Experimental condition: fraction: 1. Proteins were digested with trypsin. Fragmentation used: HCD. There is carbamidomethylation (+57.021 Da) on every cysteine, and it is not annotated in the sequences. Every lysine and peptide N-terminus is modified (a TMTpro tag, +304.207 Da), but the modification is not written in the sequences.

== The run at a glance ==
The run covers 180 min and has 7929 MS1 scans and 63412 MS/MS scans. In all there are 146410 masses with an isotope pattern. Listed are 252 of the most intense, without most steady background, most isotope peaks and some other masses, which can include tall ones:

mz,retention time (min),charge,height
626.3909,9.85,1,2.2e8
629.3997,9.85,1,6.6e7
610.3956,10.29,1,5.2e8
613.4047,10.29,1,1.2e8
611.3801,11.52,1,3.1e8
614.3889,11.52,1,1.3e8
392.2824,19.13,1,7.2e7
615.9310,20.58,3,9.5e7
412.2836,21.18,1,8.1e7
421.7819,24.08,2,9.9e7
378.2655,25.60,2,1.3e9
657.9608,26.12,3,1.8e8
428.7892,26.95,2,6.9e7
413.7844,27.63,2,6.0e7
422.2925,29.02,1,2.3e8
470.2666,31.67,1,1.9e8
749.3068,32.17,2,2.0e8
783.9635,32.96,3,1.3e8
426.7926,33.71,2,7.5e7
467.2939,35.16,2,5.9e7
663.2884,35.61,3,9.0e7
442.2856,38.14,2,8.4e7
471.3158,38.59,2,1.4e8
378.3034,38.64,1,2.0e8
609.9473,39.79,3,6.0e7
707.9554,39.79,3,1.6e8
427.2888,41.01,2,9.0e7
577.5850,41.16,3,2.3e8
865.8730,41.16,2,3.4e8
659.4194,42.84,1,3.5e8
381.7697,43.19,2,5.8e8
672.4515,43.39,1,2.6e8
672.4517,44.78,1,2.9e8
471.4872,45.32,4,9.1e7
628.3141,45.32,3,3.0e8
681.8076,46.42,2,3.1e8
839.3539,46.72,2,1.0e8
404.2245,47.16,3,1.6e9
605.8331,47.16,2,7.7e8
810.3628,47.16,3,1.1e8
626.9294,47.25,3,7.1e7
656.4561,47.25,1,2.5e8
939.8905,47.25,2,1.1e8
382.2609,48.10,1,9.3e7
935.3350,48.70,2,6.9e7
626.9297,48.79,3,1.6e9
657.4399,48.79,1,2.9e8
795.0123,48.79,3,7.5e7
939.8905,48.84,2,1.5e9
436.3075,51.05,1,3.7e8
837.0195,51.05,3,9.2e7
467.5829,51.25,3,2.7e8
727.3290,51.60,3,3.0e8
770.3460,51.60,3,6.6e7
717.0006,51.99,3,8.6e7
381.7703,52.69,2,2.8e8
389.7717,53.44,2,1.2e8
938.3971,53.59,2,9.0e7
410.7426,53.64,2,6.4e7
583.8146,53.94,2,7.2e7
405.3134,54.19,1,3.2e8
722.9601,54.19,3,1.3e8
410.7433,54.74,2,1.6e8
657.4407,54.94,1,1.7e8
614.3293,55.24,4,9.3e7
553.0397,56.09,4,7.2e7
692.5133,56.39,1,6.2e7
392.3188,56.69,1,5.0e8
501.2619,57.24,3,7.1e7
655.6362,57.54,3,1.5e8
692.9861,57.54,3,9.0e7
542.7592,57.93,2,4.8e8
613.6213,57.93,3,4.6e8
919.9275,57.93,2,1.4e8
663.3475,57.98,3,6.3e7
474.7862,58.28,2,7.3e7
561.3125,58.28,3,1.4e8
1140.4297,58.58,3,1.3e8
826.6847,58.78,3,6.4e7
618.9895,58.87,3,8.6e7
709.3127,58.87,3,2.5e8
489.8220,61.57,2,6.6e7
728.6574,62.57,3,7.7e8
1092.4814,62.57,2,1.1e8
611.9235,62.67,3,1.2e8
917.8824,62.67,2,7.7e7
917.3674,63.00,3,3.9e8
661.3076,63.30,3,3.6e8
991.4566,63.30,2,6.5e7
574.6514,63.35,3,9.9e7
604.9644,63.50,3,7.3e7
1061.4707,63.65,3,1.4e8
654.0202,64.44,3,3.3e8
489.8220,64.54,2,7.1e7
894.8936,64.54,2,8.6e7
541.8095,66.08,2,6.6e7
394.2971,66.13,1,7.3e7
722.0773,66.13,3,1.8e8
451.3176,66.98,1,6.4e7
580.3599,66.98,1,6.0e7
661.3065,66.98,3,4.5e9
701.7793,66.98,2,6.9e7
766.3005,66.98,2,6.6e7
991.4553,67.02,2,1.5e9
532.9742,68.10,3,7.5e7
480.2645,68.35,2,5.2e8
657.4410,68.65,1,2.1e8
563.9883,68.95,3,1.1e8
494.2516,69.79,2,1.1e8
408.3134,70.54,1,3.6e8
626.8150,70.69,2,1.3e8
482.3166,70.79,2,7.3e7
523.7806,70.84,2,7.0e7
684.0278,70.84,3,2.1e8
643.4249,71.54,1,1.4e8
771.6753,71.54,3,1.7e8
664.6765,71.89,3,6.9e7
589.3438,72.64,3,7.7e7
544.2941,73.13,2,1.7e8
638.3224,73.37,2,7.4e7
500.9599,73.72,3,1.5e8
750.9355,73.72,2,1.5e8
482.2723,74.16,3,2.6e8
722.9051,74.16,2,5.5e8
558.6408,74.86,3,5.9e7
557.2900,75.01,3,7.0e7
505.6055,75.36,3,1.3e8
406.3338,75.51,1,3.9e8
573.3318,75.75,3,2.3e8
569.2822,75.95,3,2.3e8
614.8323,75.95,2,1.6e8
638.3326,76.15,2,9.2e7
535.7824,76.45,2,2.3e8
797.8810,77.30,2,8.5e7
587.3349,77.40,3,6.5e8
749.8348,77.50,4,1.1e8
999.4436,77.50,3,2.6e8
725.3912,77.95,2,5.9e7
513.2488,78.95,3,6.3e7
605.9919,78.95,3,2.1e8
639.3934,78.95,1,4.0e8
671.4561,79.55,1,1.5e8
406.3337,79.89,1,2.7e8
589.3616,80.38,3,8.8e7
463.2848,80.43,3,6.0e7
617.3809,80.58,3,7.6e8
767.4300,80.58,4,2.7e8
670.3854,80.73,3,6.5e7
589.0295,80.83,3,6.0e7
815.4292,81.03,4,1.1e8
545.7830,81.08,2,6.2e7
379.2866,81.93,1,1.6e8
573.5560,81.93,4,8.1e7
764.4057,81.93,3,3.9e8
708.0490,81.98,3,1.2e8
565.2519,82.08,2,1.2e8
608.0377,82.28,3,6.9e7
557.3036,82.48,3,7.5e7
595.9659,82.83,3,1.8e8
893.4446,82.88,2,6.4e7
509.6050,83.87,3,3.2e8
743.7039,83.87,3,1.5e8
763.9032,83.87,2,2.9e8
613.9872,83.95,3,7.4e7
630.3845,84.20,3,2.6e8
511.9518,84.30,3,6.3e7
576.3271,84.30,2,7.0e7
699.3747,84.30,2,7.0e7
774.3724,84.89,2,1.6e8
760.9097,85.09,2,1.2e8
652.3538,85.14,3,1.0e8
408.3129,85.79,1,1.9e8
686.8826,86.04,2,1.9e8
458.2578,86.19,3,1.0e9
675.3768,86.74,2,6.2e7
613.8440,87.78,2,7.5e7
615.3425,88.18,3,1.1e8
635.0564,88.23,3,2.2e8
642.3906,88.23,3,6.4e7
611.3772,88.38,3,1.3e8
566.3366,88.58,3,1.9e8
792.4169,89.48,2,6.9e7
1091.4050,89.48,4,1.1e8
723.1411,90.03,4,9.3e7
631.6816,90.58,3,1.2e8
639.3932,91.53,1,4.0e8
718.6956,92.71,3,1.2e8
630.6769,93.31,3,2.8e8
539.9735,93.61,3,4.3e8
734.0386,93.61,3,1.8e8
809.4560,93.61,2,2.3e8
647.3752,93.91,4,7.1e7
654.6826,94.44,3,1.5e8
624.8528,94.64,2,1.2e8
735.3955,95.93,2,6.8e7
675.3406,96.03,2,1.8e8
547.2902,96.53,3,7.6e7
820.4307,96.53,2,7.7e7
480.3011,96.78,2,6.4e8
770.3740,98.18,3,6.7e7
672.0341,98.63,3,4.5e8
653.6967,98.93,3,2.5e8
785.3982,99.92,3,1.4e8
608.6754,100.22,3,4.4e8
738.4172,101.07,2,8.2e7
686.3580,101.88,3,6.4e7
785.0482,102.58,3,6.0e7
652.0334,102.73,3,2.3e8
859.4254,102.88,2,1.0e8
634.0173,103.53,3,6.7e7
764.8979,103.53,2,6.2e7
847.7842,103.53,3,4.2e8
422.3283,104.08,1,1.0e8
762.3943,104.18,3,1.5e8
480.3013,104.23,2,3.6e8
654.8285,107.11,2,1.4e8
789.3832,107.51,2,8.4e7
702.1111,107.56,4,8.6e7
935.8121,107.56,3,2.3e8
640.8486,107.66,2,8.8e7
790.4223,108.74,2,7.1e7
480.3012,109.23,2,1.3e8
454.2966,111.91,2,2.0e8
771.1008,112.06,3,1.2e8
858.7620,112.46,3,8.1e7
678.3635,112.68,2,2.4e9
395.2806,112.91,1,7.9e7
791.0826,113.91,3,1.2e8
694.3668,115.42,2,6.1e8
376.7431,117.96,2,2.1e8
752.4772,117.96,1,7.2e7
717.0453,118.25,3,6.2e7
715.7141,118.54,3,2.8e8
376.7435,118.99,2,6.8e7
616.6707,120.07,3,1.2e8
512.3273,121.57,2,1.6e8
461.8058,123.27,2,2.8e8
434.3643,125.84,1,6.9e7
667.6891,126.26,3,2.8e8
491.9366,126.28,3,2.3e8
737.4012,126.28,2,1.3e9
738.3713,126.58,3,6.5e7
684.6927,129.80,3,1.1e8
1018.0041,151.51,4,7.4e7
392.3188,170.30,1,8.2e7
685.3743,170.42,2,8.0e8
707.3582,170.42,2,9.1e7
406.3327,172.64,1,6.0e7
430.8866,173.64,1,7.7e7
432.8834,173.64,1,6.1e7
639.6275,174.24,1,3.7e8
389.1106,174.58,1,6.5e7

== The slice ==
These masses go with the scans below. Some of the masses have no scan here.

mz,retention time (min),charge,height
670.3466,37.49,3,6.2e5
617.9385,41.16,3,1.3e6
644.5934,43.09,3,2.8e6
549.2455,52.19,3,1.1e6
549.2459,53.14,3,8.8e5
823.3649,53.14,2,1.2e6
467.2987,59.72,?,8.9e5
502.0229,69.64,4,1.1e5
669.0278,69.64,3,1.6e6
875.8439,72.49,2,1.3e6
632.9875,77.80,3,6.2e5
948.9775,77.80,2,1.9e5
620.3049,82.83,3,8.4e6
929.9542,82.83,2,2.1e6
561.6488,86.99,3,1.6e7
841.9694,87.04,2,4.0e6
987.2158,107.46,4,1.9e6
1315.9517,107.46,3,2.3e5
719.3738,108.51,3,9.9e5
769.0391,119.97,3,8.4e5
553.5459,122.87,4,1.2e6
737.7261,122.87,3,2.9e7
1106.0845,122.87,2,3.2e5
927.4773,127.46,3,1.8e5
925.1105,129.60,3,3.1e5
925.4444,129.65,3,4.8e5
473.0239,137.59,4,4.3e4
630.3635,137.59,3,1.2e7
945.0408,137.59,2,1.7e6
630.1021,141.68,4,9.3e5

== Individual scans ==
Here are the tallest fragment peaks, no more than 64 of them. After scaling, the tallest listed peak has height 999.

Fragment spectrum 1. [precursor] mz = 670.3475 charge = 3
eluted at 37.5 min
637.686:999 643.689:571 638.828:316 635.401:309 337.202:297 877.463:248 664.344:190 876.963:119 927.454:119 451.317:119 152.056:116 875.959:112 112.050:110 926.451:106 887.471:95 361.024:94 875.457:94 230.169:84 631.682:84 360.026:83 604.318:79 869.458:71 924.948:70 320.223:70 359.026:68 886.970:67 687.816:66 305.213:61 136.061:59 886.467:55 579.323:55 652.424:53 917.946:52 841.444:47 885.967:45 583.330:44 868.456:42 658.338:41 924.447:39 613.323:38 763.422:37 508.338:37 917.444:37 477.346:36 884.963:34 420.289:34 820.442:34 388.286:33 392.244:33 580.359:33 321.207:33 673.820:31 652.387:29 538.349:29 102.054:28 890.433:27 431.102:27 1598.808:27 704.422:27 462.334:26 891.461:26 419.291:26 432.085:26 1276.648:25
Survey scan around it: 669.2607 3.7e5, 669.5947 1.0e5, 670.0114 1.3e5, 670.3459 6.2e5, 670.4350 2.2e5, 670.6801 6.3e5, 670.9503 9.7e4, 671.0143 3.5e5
What each peak is: y1 451.317; y2 538.349; y3 635.401; b1 392.244; b5 763.422; b6 820.442; b10(2+) 604.318; b11(2+) 687.816; y4-98 704.422; b11-98 1276.648; b11-98(2+) 638.828; precursor-98(3+) 637.686; precursor-18(3+) 664.344; whole tag 305.213
Plausible peptides:
1. SGTNVGSSGRS(ph)PSK - near certain

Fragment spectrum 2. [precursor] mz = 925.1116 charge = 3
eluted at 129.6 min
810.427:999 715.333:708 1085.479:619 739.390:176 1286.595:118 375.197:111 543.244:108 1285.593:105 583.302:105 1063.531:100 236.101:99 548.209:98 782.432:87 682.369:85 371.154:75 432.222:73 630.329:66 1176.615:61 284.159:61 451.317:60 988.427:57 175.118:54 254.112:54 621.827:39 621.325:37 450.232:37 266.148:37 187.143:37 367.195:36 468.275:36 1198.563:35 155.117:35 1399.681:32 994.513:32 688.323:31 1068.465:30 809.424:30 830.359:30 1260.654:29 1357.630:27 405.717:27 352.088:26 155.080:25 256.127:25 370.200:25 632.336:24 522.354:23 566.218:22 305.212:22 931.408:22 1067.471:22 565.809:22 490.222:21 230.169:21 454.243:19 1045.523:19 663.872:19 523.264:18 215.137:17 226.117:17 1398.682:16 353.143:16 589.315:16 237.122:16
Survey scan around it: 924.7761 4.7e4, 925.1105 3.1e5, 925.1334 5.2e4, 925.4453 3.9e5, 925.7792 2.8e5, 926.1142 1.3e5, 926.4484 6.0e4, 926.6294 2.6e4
What each peak is: y1 175.118; y3 375.197; y4 490.222; y6 715.333; y7 830.359; y8 931.408; y9 988.427; y10 1085.479; y10(2+) 543.244; y11 1198.563; y12 1285.593; y13 1398.682; b1 468.275; b2 583.302; b3 682.369; b4 739.390; b5 810.427; b7 994.513; y10-18 1067.471; b8-98 1063.531; b9-98 1176.615; b10-18 1357.630; a5 782.432; internal PG 155.080; internal IT-28 187.143; internal IT 215.137; internal PQ 226.117; internal APS 256.127; internal PSS(ph) 352.088; internal PGTD 371.154; internal PSS(ph)IT 566.218; whole tag 305.212; y12 iso1 1286.595
Plausible peptides:
1. YDVGAPSS(ph)ITISLPGTDPQDAER - very likely

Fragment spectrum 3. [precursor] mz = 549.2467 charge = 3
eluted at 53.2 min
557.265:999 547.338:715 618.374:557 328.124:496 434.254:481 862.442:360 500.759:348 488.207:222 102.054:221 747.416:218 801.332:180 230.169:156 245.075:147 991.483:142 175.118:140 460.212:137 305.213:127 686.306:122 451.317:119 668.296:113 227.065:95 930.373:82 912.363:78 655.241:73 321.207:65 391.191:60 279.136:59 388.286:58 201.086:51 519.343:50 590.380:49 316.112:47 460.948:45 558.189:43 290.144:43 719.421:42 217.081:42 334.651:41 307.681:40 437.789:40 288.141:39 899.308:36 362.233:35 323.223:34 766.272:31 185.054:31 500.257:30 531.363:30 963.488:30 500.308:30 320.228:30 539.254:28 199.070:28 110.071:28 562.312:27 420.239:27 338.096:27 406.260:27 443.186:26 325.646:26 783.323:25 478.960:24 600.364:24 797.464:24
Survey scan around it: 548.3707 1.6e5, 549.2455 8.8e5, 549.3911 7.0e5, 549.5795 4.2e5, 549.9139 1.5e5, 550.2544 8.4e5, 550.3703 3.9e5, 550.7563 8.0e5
What each peak is: y1 175.118; y2 290.144; y3 391.191; y4 558.189; y5 655.241; y5(2+) 328.124; y7 899.308; b1 434.254; b2 547.338; b3 618.374; b4 747.416; b5 862.442; b6 991.483; y4-98 460.212; y5-98 557.265; y5-98(2+) 279.136; y6-98 686.306; y6-18 766.272; y7-98 801.332; y8-98 930.373; b3-18 600.364; a1 406.260; a2 519.343; a3 590.380; a4 719.421; a6 963.488; internal TD-18 199.070; internal AE 201.086; internal TD 217.081; internal ED-18 227.065; internal ED 245.075; internal AED 316.112; immonium E 102.054; whole tag 305.213
Plausible peptides:
1. ELAEDEPS(ph)TDR - very likely

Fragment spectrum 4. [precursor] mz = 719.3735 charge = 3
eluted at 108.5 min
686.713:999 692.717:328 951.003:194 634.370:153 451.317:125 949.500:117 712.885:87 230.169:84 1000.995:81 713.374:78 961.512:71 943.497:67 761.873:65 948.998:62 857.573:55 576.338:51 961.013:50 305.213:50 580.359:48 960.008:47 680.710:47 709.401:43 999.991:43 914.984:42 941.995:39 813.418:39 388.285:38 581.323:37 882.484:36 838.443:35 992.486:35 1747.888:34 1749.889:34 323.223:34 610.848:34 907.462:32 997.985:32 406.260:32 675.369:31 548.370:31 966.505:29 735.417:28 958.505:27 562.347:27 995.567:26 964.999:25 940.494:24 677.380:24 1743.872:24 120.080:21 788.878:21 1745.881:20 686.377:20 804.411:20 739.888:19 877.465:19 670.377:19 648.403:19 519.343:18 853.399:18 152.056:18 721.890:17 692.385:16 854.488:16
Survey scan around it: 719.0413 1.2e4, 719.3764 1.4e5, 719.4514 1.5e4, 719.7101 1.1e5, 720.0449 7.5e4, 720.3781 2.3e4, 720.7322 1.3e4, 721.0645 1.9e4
What each peak is: y1 451.317; y2 580.359; y3 709.401; y4 838.443; y9(2+) 761.873; b1 406.260; b2 519.343; b3 634.370; b4 735.417; b5 882.484; b6 995.567; b7(2+) 576.338; b10(2+) 788.878; b11(2+) 853.399; y2-18 562.347; y5-98 907.462; y9-98(2+) 712.885; b8-98(2+) 610.848; b9-98(2+) 675.369; b10-98(2+) 739.888; b11-98(2+) 804.411; a5 854.488; precursor-98(3+) 686.713; precursor-18(3+) 713.374; immonium F 120.080; whole tag 305.213
Plausible peptides:
1. TLDTFLRS(ph)EEEK - near certain

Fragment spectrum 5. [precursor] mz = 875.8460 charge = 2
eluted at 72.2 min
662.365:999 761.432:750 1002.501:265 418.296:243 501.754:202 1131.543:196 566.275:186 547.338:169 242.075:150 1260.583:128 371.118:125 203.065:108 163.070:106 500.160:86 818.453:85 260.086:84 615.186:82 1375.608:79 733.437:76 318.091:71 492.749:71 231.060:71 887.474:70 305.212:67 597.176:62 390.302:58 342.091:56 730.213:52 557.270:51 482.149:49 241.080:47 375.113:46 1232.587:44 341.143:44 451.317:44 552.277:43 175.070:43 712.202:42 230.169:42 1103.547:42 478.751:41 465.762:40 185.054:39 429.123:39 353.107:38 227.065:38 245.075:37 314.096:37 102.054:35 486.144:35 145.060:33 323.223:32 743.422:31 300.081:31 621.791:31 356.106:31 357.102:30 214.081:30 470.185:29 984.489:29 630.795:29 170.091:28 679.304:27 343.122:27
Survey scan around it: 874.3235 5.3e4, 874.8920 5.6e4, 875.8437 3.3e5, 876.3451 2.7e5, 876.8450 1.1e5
What each peak is: y2 163.070; b1 418.296; b2 547.338; b3 662.365; b4 761.432; b5 818.453; y2-18 145.060; y3-18 260.086; y4-18 375.113; b4-18 743.422; b6-98 887.474; b7-98 1002.501; b8-98 1131.543; b9-98 1260.583; b10-98 1375.608; a1 390.302; a4 733.437; internal DS-28 175.070; internal DS-18 185.054; internal DS 203.065; internal ED-18 227.065; internal DD 231.060; internal ED 245.075; internal DDS-18 300.081; internal DDS 318.091; immonium E 102.054; whole tag 305.212
Plausible peptides:
1. IEDVGS(ph)DEEDDSG - near certain

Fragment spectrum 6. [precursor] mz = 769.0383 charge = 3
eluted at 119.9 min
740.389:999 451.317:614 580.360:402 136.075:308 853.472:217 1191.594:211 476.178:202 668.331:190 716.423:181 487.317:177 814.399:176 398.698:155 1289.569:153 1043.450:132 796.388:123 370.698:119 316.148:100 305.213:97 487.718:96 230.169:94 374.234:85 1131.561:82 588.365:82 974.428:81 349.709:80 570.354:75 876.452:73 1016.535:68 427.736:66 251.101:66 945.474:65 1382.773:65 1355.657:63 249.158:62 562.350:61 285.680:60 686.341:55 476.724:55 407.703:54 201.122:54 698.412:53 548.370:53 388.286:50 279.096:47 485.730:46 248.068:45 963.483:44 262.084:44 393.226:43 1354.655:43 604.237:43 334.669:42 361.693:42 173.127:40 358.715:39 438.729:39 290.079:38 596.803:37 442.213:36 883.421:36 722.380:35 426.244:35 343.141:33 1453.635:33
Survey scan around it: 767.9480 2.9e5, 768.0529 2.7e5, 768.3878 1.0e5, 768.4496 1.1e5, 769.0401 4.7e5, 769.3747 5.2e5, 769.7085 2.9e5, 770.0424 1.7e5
What each peak is: y1 451.317; y2 580.360; y3 740.389; y3(2+) 370.698; y4 853.472; y5 1016.535; y6 1131.561; b3 686.341; b4 814.399; b5 974.428; b8 1289.569; y2-18 562.350; y3-18 722.380; y3-18(2+) 361.693; b2-98 487.317; b3-98 588.365; b3-18 668.331; b4-98 716.423; b4-18 796.388; b5-98 876.452; b6-98 963.483; b6-18 1043.450; b8-98 1191.594; b9-98 1354.655; internal SL-28 173.127; internal SL 201.122; internal CS 248.068; internal DY-28 251.101; internal CE-28 262.084; internal DY 279.096; internal CE 290.079; internal SLD 316.148; internal CSLD 476.178; immonium Y 136.075; whole tag 305.213; b9-98 iso1 1355.657
Plausible peptides:
1. S(ph)LTQCSLDYICEK - near certain

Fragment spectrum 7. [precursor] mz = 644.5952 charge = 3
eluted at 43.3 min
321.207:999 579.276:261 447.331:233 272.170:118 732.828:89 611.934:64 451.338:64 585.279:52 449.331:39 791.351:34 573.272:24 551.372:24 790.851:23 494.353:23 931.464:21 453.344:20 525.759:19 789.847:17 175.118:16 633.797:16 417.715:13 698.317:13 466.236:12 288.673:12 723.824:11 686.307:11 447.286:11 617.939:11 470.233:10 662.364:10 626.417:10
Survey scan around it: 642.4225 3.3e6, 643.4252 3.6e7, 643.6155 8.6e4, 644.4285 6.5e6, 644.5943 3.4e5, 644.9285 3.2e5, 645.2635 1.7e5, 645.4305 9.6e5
What each peak is: y1 175.118; y2 272.170; b2(2+) 288.673; b4(2+) 417.715; y4-98 470.233; y6-98 686.307; b6-98(2+) 525.759; b8-98(2+) 633.797; b9-98(2+) 698.317; precursor-98(3+) 611.934
Plausible peptides:
1. RDEEFS(ph)SEES(ph)PR - likely

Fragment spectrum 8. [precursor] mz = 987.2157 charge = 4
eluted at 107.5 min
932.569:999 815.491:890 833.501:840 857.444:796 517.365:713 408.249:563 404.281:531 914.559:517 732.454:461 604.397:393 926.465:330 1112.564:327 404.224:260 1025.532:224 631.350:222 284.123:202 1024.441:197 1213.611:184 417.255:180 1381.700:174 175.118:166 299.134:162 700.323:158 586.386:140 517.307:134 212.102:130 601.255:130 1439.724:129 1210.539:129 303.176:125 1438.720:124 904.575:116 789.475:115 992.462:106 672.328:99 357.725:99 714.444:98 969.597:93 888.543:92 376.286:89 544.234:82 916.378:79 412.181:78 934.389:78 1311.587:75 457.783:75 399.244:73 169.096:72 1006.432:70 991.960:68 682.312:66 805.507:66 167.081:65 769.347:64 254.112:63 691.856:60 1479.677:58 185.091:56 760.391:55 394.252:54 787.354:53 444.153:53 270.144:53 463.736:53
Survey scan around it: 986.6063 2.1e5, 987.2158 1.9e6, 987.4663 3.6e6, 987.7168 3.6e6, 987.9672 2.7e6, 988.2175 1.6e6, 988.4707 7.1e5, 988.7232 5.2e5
What each peak is: y1 175.118; y2 303.176; y3 404.224; y4 517.307; y5 631.350; y6 760.391; y7 857.444; y8 1024.441; y10 1210.539; y11 1311.587; y13 1479.677; b1 404.281; b2 517.365; b3 604.397; b4 732.454; b5 833.501; b6 932.569; y8-98 926.465; y8-18 1006.432; y8-98(2+) 463.736; y9-98 1025.532; y10-98 1112.564; y11-98 1213.611; y13-98 1381.700; y14-98 1438.720; y19-98(2+) 991.960; b3-18 586.386; b4-18 714.444; b5-18 815.491; b6-18 914.559; a1 376.286; a5 805.507; a6 904.575; internal PS-18 167.081; internal PA 169.096; internal PS 185.091; internal PAT 270.144; internal PAD 284.123; internal PADC 444.153; internal PSSGTN 544.234; y19-98(2+) iso1 992.462; y14-98 iso1 1439.724
Plausible peptides:
1. VLSQTVPSSGTNGVSM(ox)PADCTGPATSVS(ph)PENLTQR - near certain

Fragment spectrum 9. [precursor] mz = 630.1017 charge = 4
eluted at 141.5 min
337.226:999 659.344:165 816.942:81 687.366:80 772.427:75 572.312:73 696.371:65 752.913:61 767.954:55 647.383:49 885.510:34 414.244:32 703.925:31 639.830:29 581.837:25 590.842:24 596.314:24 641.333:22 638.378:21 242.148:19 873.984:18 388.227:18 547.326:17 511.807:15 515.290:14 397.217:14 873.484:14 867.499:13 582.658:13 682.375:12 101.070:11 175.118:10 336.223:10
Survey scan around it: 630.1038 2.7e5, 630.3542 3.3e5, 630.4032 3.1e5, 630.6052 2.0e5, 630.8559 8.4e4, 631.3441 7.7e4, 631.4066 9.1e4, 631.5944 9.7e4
What each peak is: y1 175.118; y4 414.244; y5 515.290; y6 572.312; y7 659.344; y8 772.427; y9 885.510; b5(2+) 596.314; b6(2+) 639.830; b7(2+) 696.371; b8(2+) 752.913; b9(2+) 816.942; b10(2+) 873.484; y4-17 397.217; y7-18 641.333; y9-18 867.499; b4-98(2+) 511.807; b5-98(2+) 547.326; b6-98(2+) 590.842; b7-98(2+) 647.383; b7-18(2+) 687.366; b8-98(2+) 703.925; b9-98(2+) 767.954; internal LQ 242.148; immonium Q 101.070; b10(2+) iso1 873.984
Plausible peptides:
1. SKS(ph)EASLLQLLSGTPAAR - toss-up
2. S(ph)KSEASLLQLLSGTPAAR - long shot

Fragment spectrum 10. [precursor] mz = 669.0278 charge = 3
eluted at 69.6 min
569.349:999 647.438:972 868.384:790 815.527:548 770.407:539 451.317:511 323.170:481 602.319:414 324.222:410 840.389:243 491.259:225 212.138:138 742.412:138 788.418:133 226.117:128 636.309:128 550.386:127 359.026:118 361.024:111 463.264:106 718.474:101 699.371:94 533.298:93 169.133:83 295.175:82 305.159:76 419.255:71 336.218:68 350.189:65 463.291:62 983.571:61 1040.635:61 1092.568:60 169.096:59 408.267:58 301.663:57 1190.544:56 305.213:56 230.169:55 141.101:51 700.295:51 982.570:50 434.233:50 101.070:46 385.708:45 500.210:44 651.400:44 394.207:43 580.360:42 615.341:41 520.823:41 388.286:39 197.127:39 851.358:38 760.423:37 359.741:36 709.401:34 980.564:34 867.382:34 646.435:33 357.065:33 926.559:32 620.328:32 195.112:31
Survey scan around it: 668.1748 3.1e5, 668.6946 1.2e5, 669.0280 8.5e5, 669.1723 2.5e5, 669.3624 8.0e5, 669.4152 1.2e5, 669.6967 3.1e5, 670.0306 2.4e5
What each peak is: y1 451.317; y2 550.386; y3 647.438; y3(2+) 324.222; y4 718.474; y4(2+) 359.741; y5 815.527; y5(2+) 408.267; y7 1040.635; y7(2+) 520.823; y8(2+) 569.349; b1 419.255; b2 533.298; b3 700.295; b5 868.384; b8 1190.544; y6-17 926.559; b3-98 602.319; b4-98 699.371; b5-98 770.407; b5-17 851.358; b8-98 1092.568; a5 840.389; internal PA-28 141.101; internal PA 169.096; internal PV-28 169.133; internal PP 195.112; internal PV 197.127; internal PQ 226.117; internal PPQ 323.170; internal APPQ 394.207; internal PAPPQ 491.259; immonium Q 101.070; whole tag 305.213
Plausible peptides:
1. NNS(ph)PAPPQPAPVK - near certain

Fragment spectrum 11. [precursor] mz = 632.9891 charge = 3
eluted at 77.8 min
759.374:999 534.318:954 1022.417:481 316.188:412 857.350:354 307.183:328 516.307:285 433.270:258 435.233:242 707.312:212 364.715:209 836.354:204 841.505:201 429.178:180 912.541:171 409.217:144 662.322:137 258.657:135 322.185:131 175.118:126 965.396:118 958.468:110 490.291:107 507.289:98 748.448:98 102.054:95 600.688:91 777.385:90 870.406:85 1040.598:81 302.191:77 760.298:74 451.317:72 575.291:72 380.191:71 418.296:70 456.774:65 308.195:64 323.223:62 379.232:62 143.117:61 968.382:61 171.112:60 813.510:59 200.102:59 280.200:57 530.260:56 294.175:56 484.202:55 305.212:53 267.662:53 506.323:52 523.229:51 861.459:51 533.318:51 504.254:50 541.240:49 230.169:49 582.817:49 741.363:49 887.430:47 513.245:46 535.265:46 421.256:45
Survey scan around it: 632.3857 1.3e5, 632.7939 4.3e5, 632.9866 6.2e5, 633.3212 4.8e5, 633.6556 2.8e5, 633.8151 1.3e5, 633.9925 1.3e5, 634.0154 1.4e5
What each peak is: y1 175.118; y3 435.233; y6 760.298; y7 857.350; y7(2+) 429.178; b1 433.270; b2 534.318; b5 841.505; b6 912.541; b7 1040.598; y4-98 504.254; y5-98 575.291; y6-98 662.322; y7-98 759.374; y7-98(2+) 380.191; y8-98 887.430; y8-17 968.382; y8-18(2+) 484.202; y9-98 958.468; b2-18 516.307; a2 506.323; a5 813.510; internal AQ 200.102; internal PPL 308.195; internal PPLA 379.232; internal PPLAQ 507.289; whole tag 305.212
Plausible peptides:
1. QTPPLAQPSAS(ph)PYR - near certain

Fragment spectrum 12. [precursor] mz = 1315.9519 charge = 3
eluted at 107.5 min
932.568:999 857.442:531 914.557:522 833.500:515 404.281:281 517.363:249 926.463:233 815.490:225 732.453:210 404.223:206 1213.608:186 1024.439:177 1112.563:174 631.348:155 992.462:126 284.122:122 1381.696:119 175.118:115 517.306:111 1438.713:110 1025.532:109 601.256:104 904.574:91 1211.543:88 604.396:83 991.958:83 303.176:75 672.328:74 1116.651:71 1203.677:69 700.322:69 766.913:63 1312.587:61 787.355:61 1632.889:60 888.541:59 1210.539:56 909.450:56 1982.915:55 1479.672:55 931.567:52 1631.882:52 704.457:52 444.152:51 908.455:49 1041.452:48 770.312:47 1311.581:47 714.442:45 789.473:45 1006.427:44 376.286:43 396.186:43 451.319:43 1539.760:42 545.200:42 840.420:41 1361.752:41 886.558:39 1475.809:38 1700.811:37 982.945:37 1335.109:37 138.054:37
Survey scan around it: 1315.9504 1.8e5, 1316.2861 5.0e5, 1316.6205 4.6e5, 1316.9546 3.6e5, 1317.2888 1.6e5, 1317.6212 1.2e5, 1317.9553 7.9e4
The same neutral mass as scan 8, in a different charge state and at about the same time. Shared peaks include scan 8's y3, y4, y5, y7, y8, y10, y11 and y13.
What each peak is: y1 175.118; y2 303.176; y3 404.223; y4 517.306; y5 631.348; y7 857.442; y8 1024.439; y10 1210.539; y11 1311.581; y13 1479.672; b1 404.281; b2 517.363; b3 604.396; b4 732.453; b5 833.500; b6 932.568; b8 1116.651; b9 1203.677; b11 1361.752; b14 1631.882; y7-17 840.420; y8-98 926.463; y8-18 1006.427; y9-98 1025.532; y10-98 1112.563; y11-98 1213.608; y13-98 1381.696; y14-98 1438.713; y15-98 1539.760; y19-98 1982.915; y19-98(2+) 991.958; b4-18 714.442; b5-18 815.490; b6-18 914.557; a1 376.286; a4 704.457; a6 904.574; internal PAD 284.122; internal PADC 444.152; internal PADCT 545.200; y19-98(2+) iso1 992.462; y11 iso1 1312.587; b14 iso1 1632.889
Plausible peptides:
1. VLSQTVPSSGTNGVSM(ox)PADCTGPATSVS(ph)PENLTQR - near certain

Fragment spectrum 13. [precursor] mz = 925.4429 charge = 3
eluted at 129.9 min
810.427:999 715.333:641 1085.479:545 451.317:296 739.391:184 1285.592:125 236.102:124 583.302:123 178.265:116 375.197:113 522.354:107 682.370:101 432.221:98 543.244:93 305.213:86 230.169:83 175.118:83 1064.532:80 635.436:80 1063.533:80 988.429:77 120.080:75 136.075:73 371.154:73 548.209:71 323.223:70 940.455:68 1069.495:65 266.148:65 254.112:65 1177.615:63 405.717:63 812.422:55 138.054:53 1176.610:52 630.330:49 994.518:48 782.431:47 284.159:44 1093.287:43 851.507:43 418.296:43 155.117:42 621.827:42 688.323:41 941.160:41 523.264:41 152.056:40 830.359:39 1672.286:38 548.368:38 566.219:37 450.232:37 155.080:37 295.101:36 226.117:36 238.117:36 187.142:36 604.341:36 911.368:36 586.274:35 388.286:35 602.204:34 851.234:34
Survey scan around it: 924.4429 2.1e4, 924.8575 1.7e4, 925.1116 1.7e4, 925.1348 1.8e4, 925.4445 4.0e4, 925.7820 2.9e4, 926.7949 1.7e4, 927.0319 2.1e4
What each peak is: y1 175.118; y3 375.197; y6 715.333; y7 830.359; y9 988.429; y10 1085.479; y10(2+) 543.244; y12 1285.592; b2 583.302; b3 682.370; b4 739.391; b5 810.427; b7 994.518; b8-98 1063.533; b9-98 1176.610; a5 782.431; internal PG 155.080; internal PQ 226.117; internal PGTD 371.154; internal PSS(ph)IT 566.219; immonium Y 136.075; whole tag 305.213; b8-98 iso1 1064.532; b9-98 iso1 1177.615
Plausible peptides:
1. YDVGAPSS(ph)ITISLPGTDPQDAER picked at isotope +1 - likely
2. YDVGAPSSIT(ph)ISLPGTDPQDAER picked at isotope +1 - long shot
3. YDVGAPS(ph)SITISLPGTDPQDAER picked at isotope +1 - long shot

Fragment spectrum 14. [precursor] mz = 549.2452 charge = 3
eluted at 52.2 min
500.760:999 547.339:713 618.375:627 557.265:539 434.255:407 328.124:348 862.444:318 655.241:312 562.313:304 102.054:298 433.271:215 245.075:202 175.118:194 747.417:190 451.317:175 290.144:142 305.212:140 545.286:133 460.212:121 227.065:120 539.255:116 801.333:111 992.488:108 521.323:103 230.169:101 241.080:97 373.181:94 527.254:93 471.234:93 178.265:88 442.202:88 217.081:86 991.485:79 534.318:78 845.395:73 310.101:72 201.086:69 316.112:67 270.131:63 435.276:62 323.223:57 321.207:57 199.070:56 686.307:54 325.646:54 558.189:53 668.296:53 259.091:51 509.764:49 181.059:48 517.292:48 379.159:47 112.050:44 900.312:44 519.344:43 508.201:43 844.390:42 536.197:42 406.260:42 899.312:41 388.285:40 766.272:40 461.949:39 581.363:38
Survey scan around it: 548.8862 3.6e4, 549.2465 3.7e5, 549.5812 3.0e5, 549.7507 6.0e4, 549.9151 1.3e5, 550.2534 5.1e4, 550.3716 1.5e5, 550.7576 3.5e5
The same precursor as scan 3. A modification may sit on another residue here, which would move the fragments between the two sites. Shared peaks include that scan's b5, b6, y1, y2, y4, y5, y5(2+) and y7.
What each peak is: y1 175.118; y2 290.144; y4 558.189; y5 655.241; y5(2+) 328.124; y7 899.312; b1 434.255; b2 547.339; b3 618.375; b4 747.417; b5 862.444; b6 991.485; y3-98 373.181; y4-98 460.212; y5-98 557.265; y6-98 686.307; y6-18 766.272; y7-98 801.333; a1 406.260; a2 519.344; internal AE 201.086; internal ED-28 217.081; internal ED-18 227.065; internal ED 245.075; internal AED 316.112; immonium E 102.054; whole tag 305.212; y7 iso1 900.312
Plausible peptides:
1. ELAEDEPST(ph)DR - likely
2. ELAEDEPS(ph)TDR - long shot

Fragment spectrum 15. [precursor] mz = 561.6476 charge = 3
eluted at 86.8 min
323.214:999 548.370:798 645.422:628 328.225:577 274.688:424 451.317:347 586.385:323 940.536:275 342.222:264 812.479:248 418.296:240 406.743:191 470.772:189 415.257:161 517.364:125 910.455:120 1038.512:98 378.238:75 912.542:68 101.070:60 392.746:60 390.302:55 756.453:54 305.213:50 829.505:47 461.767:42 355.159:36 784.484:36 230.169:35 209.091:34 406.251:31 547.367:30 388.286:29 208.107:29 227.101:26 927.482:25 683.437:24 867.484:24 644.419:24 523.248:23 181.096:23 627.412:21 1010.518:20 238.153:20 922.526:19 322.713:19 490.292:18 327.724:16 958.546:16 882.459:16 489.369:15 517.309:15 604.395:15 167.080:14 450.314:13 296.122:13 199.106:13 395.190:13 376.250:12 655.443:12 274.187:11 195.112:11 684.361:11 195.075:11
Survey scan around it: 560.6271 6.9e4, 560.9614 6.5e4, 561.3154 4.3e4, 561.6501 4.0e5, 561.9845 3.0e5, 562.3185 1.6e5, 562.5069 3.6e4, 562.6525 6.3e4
What each peak is: y1 451.317; y2 548.370; y2(2+) 274.688; y3 645.422; y3(2+) 323.214; b1 418.296; b2 517.364; b3 684.361; b5 910.455; b6 1038.512; y3-18 627.412; y4-17 756.453; b3-98 586.385; b4-98 683.437; b5-98 812.479; b6-98 940.536; a1 390.302; a2 489.369; a5 882.459; a6 1010.518; internal PP 195.112; internal PE-28 199.106; internal PE-18 209.091; internal PE 227.101; internal PEQ 355.159; immonium Q 101.070; whole tag 305.213
Plausible peptides:
1. LVS(ph)PEQPPK - very likely

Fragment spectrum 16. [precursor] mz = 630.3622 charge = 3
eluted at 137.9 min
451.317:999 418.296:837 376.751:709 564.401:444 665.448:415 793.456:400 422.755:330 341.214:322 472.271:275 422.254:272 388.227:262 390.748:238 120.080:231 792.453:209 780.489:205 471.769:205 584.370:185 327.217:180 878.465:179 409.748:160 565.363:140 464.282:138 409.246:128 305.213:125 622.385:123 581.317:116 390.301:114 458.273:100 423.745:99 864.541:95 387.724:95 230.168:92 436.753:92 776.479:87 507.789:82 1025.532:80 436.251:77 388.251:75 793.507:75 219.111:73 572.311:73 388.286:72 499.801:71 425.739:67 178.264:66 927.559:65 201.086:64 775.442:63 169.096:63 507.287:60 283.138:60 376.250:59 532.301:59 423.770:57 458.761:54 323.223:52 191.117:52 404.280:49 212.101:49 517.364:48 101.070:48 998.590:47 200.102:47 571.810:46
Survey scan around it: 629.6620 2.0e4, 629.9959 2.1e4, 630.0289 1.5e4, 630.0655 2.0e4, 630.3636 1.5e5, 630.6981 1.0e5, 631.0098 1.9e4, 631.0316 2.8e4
What each peak is: y1 451.317; y2 564.401; y3 665.448; y4 793.507; y5 864.541; b1 418.296; b5 878.465; b6 1025.532; y4-17 776.479; y4-18(2+) 388.251; y5-18(2+) 423.770; b3-98 584.370; b5-98 780.489; b6-98 927.559; b7-98 998.590; a1 390.301; internal FA-28 191.117; internal AQ 200.102; internal FA 219.111; immonium Q 101.070; immonium F 120.080; whole tag 305.213
Plausible peptides:
1. LPS(ph)PVFAQTLK - near certain

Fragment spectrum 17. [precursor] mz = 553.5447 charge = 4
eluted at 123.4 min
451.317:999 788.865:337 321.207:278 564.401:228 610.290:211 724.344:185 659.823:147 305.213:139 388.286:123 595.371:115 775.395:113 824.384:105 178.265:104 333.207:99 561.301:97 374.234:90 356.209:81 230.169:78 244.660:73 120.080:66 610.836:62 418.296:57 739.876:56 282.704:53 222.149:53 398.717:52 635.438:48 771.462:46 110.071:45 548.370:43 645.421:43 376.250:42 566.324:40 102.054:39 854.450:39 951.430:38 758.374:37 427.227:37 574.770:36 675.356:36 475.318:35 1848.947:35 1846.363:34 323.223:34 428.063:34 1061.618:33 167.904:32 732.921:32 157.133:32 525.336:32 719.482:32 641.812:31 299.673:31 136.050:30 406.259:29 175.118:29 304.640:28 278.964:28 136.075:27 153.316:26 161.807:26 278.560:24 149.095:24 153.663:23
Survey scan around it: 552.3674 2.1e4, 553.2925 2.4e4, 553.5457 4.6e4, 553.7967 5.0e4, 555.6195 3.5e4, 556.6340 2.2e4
What each peak is: y1 451.317; y2 564.401; y2(2+) 282.704; y3 635.438; b7(2+) 574.770; b8(2+) 610.290; b9(2+) 659.823; b10(2+) 724.344; b11(2+) 788.865; b12(2+) 824.384; y4-17(2+) 374.234; b8-98(2+) 561.301; b9-98(2+) 610.836; b10-98(2+) 675.356; b11-98(2+) 739.876; b12-98(2+) 775.395; immonium E 102.054; immonium H 110.071; whole tag 305.213
Plausible peptides:
1. S(ph)PQNLSHAVEEALK - likely
2. SPQNLS(ph)HAVEEALK - long shot

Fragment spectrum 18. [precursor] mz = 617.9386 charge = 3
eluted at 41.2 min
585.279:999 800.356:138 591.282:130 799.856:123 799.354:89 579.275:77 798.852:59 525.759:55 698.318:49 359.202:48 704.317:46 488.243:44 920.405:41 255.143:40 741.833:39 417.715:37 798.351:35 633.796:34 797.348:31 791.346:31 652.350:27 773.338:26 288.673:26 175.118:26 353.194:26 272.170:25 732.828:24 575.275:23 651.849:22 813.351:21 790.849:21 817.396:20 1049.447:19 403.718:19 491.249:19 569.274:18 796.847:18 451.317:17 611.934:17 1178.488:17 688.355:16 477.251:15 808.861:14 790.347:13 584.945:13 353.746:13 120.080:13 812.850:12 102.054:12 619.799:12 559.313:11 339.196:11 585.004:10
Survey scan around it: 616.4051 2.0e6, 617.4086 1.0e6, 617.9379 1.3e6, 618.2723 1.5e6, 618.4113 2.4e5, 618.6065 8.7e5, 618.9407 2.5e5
What each peak is: y1 175.118; y2 272.170; y3 359.202; y4 488.243; y6 704.317; b2(2+) 288.673; b3(2+) 353.194; b4(2+) 417.715; b5(2+) 491.249; y2-17 255.143; y7-98 773.338; y8-98 920.405; y9-98 1049.447; y10-98 1178.488; b2-17 559.313; b3-17 688.355; b4-17 817.396; b6-98(2+) 525.759; b7-98(2+) 569.274; b8-98(2+) 633.796; b9-98(2+) 698.318; b10-98(2+) 741.833; precursor-98(3+) 585.279; precursor-18(3+) 611.934; immonium E 102.054; immonium F 120.080
Plausible peptides:
1. RDEEFS(ph)SEESPR - near certain

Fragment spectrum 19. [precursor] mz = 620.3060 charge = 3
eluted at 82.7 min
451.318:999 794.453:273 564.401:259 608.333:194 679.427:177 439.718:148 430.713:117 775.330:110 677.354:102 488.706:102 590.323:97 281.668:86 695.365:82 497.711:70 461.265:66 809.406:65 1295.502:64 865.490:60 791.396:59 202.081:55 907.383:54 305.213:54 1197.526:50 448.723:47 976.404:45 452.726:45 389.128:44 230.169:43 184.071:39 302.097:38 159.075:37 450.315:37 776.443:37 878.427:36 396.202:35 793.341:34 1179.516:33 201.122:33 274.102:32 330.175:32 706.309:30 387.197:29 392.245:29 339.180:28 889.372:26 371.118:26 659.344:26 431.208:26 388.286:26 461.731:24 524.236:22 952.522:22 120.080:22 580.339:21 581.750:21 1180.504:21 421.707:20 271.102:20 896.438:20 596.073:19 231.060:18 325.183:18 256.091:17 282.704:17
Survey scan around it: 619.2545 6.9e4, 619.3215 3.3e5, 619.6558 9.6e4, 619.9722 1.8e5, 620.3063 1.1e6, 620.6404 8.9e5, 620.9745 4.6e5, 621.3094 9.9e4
What each peak is: y1 451.318; y2 564.401; y2(2+) 282.704; y3 679.427; y4 794.453; y5 865.490; y6 952.522; b1 392.245; b3 706.309; b4 793.341; b5 907.383; b9 1295.502; y4-18 776.443; b2-98 461.265; b3-98 608.333; b4-98 695.365; b4-18 775.330; b5-98 809.406; b5-18 889.372; b6-98 896.438; b6-18 976.404; b9-98 1197.526; internal SA 159.075; internal SN-18 184.071; internal SN 202.081; internal DD 231.060; internal SAD-18 256.091; internal SAD 274.102; internal ADD 302.097; internal SADD 389.128; immonium F 120.080; whole tag 305.213
Plausible peptides:
1. SS(ph)FSNSADDIK - very likely

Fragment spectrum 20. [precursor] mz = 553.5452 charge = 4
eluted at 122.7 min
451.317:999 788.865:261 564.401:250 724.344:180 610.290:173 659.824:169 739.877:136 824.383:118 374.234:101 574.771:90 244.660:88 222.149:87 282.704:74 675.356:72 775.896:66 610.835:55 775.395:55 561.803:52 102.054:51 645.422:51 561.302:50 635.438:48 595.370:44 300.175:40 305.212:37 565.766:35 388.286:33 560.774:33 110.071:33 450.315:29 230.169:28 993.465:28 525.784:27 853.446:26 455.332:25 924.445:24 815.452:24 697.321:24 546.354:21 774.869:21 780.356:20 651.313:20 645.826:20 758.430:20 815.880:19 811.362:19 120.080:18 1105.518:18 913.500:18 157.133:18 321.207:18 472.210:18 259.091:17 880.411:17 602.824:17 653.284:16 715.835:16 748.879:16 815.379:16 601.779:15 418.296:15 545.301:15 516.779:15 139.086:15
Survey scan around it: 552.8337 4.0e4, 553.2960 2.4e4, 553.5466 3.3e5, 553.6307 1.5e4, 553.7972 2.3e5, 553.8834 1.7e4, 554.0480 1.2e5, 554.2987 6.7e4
What each peak is: y1 451.317; y2 564.401; y2(2+) 282.704; y3 635.438; b1 472.210; b3 697.321; b4 811.362; b5 924.445; b7(2+) 574.771; b8(2+) 610.290; b9(2+) 659.824; b10(2+) 724.344; b11(2+) 788.865; b12(2+) 824.383; y4-17(2+) 374.234; b6-98 913.500; b6-18 993.465; b7-98(2+) 525.784; b7-18(2+) 565.766; b8-98(2+) 561.302; b8-17(2+) 601.779; b9-98(2+) 610.835; b9-17(2+) 651.313; b10-98(2+) 675.356; b10-17(2+) 715.835; b11-98(2+) 739.877; b11-17(2+) 780.356; b12-98(2+) 775.395; b12-18(2+) 815.379; internal EE 259.091; immonium E 102.054; immonium H 110.071; whole tag 305.212; b8-98(2+) iso1 561.803; b12-98(2+) iso1 775.896; b12-18(2+) iso1 815.880
Plausible peptides:
1. S(ph)PQNLSHAVEEALK - near certain

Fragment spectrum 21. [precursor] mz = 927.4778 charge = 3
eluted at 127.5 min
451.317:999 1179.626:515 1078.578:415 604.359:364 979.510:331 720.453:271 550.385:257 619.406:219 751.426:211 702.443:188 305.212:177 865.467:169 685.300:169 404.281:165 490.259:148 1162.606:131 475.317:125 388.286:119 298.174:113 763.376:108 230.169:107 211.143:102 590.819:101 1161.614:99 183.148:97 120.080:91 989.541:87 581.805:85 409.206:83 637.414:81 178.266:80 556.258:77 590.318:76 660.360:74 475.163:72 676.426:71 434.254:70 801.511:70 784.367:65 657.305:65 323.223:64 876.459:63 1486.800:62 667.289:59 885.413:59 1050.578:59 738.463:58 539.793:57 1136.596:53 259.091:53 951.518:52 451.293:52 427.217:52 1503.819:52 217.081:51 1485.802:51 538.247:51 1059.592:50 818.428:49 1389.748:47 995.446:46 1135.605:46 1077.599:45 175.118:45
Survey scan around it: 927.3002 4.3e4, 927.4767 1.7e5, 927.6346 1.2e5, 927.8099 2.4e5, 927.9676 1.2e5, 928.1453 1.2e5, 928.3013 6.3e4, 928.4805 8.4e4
What each peak is: y1 451.317; y2 550.385; y4 818.428; b1 404.281; b2 475.317; b3 604.359; b4 751.426; b5 865.467; b6 979.510; b7 1078.578; b8 1179.626; y3-98 619.406; y4-98 720.453; y7-98 1077.599; y11-98 1503.819; b8-18 1161.614; b8-17 1162.606; a6 951.518; a7 1050.578; internal PL-28 183.148; internal PL 211.143; internal SE 217.081; internal EE 259.091; internal VTP 298.174; internal PLSE 427.217; internal SEEE 475.163; internal PLSEE 556.258; internal PLSEEE 685.300; immonium F 120.080; whole tag 305.212
Plausible peptides:
1. VAEFNNVTPLSEEEVTS(ph)VK - toss-up
2. VAEFNNVTPLSEEEVT(ph)SVK - toss-up
3. VAEFNNVTPLS(ph)EEEVTSVK - long shot

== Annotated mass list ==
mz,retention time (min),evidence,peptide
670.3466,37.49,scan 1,SGTNVGSSGRS(ph)PSK
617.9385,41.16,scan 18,RDEEFS(ph)SEESPR
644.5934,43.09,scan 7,RDEEFS(ph)SEES(ph)PR (uncertain)
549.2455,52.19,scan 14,ELAEDEPST(ph)DR (site uncertain)
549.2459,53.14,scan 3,ELAEDEPS(ph)TDR
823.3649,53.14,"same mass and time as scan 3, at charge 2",ELAEDEPS(ph)TDR
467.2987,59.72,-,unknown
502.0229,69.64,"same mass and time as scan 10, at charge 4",NNS(ph)PAPPQPAPVK
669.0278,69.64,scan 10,NNS(ph)PAPPQPAPVK
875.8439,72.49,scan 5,IEDVGS(ph)DEEDDSG
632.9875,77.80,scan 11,QTPPLAQPSAS(ph)PYR
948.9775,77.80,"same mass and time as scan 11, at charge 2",QTPPLAQPSAS(ph)PYR
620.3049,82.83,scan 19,SS(ph)FSNSADDIK
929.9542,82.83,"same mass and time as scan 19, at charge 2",SS(ph)FSNSADDIK
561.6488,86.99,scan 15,LVS(ph)PEQPPK
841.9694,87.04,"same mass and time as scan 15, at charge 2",LVS(ph)PEQPPK
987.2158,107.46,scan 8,VLSQTVPSSGTNGVSM(ox)PADCTGPATSVS(ph)PENLTQR
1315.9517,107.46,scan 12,VLSQTVPSSGTNGVSM(ox)PADCTGPATSVS(ph)PENLTQR
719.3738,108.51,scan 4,TLDTFLRS(ph)EEEK
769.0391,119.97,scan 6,S(ph)LTQCSLDYICEK
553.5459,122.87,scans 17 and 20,S(ph)PQNLSHAVEEALK
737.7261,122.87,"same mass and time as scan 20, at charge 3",S(ph)PQNLSHAVEEALK
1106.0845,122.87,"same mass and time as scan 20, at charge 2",S(ph)PQNLSHAVEEALK
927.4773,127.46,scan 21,VAEFNNVTPLSEEEVTS(ph)VK (site uncertain)
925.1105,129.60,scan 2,YDVGAPSS(ph)ITISLPGTDPQDAER
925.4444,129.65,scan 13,YDVGAPSS(ph)ITISLPGTDPQDAER picked at isotope +1 (site uncertain)
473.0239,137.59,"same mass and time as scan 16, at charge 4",LPS(ph)PVFAQTLK
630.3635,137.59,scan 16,LPS(ph)PVFAQTLK
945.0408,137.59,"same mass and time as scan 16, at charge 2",LPS(ph)PVFAQTLK
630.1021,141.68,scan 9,SKS(ph)EASLLQLLSGTPAAR (site uncertain)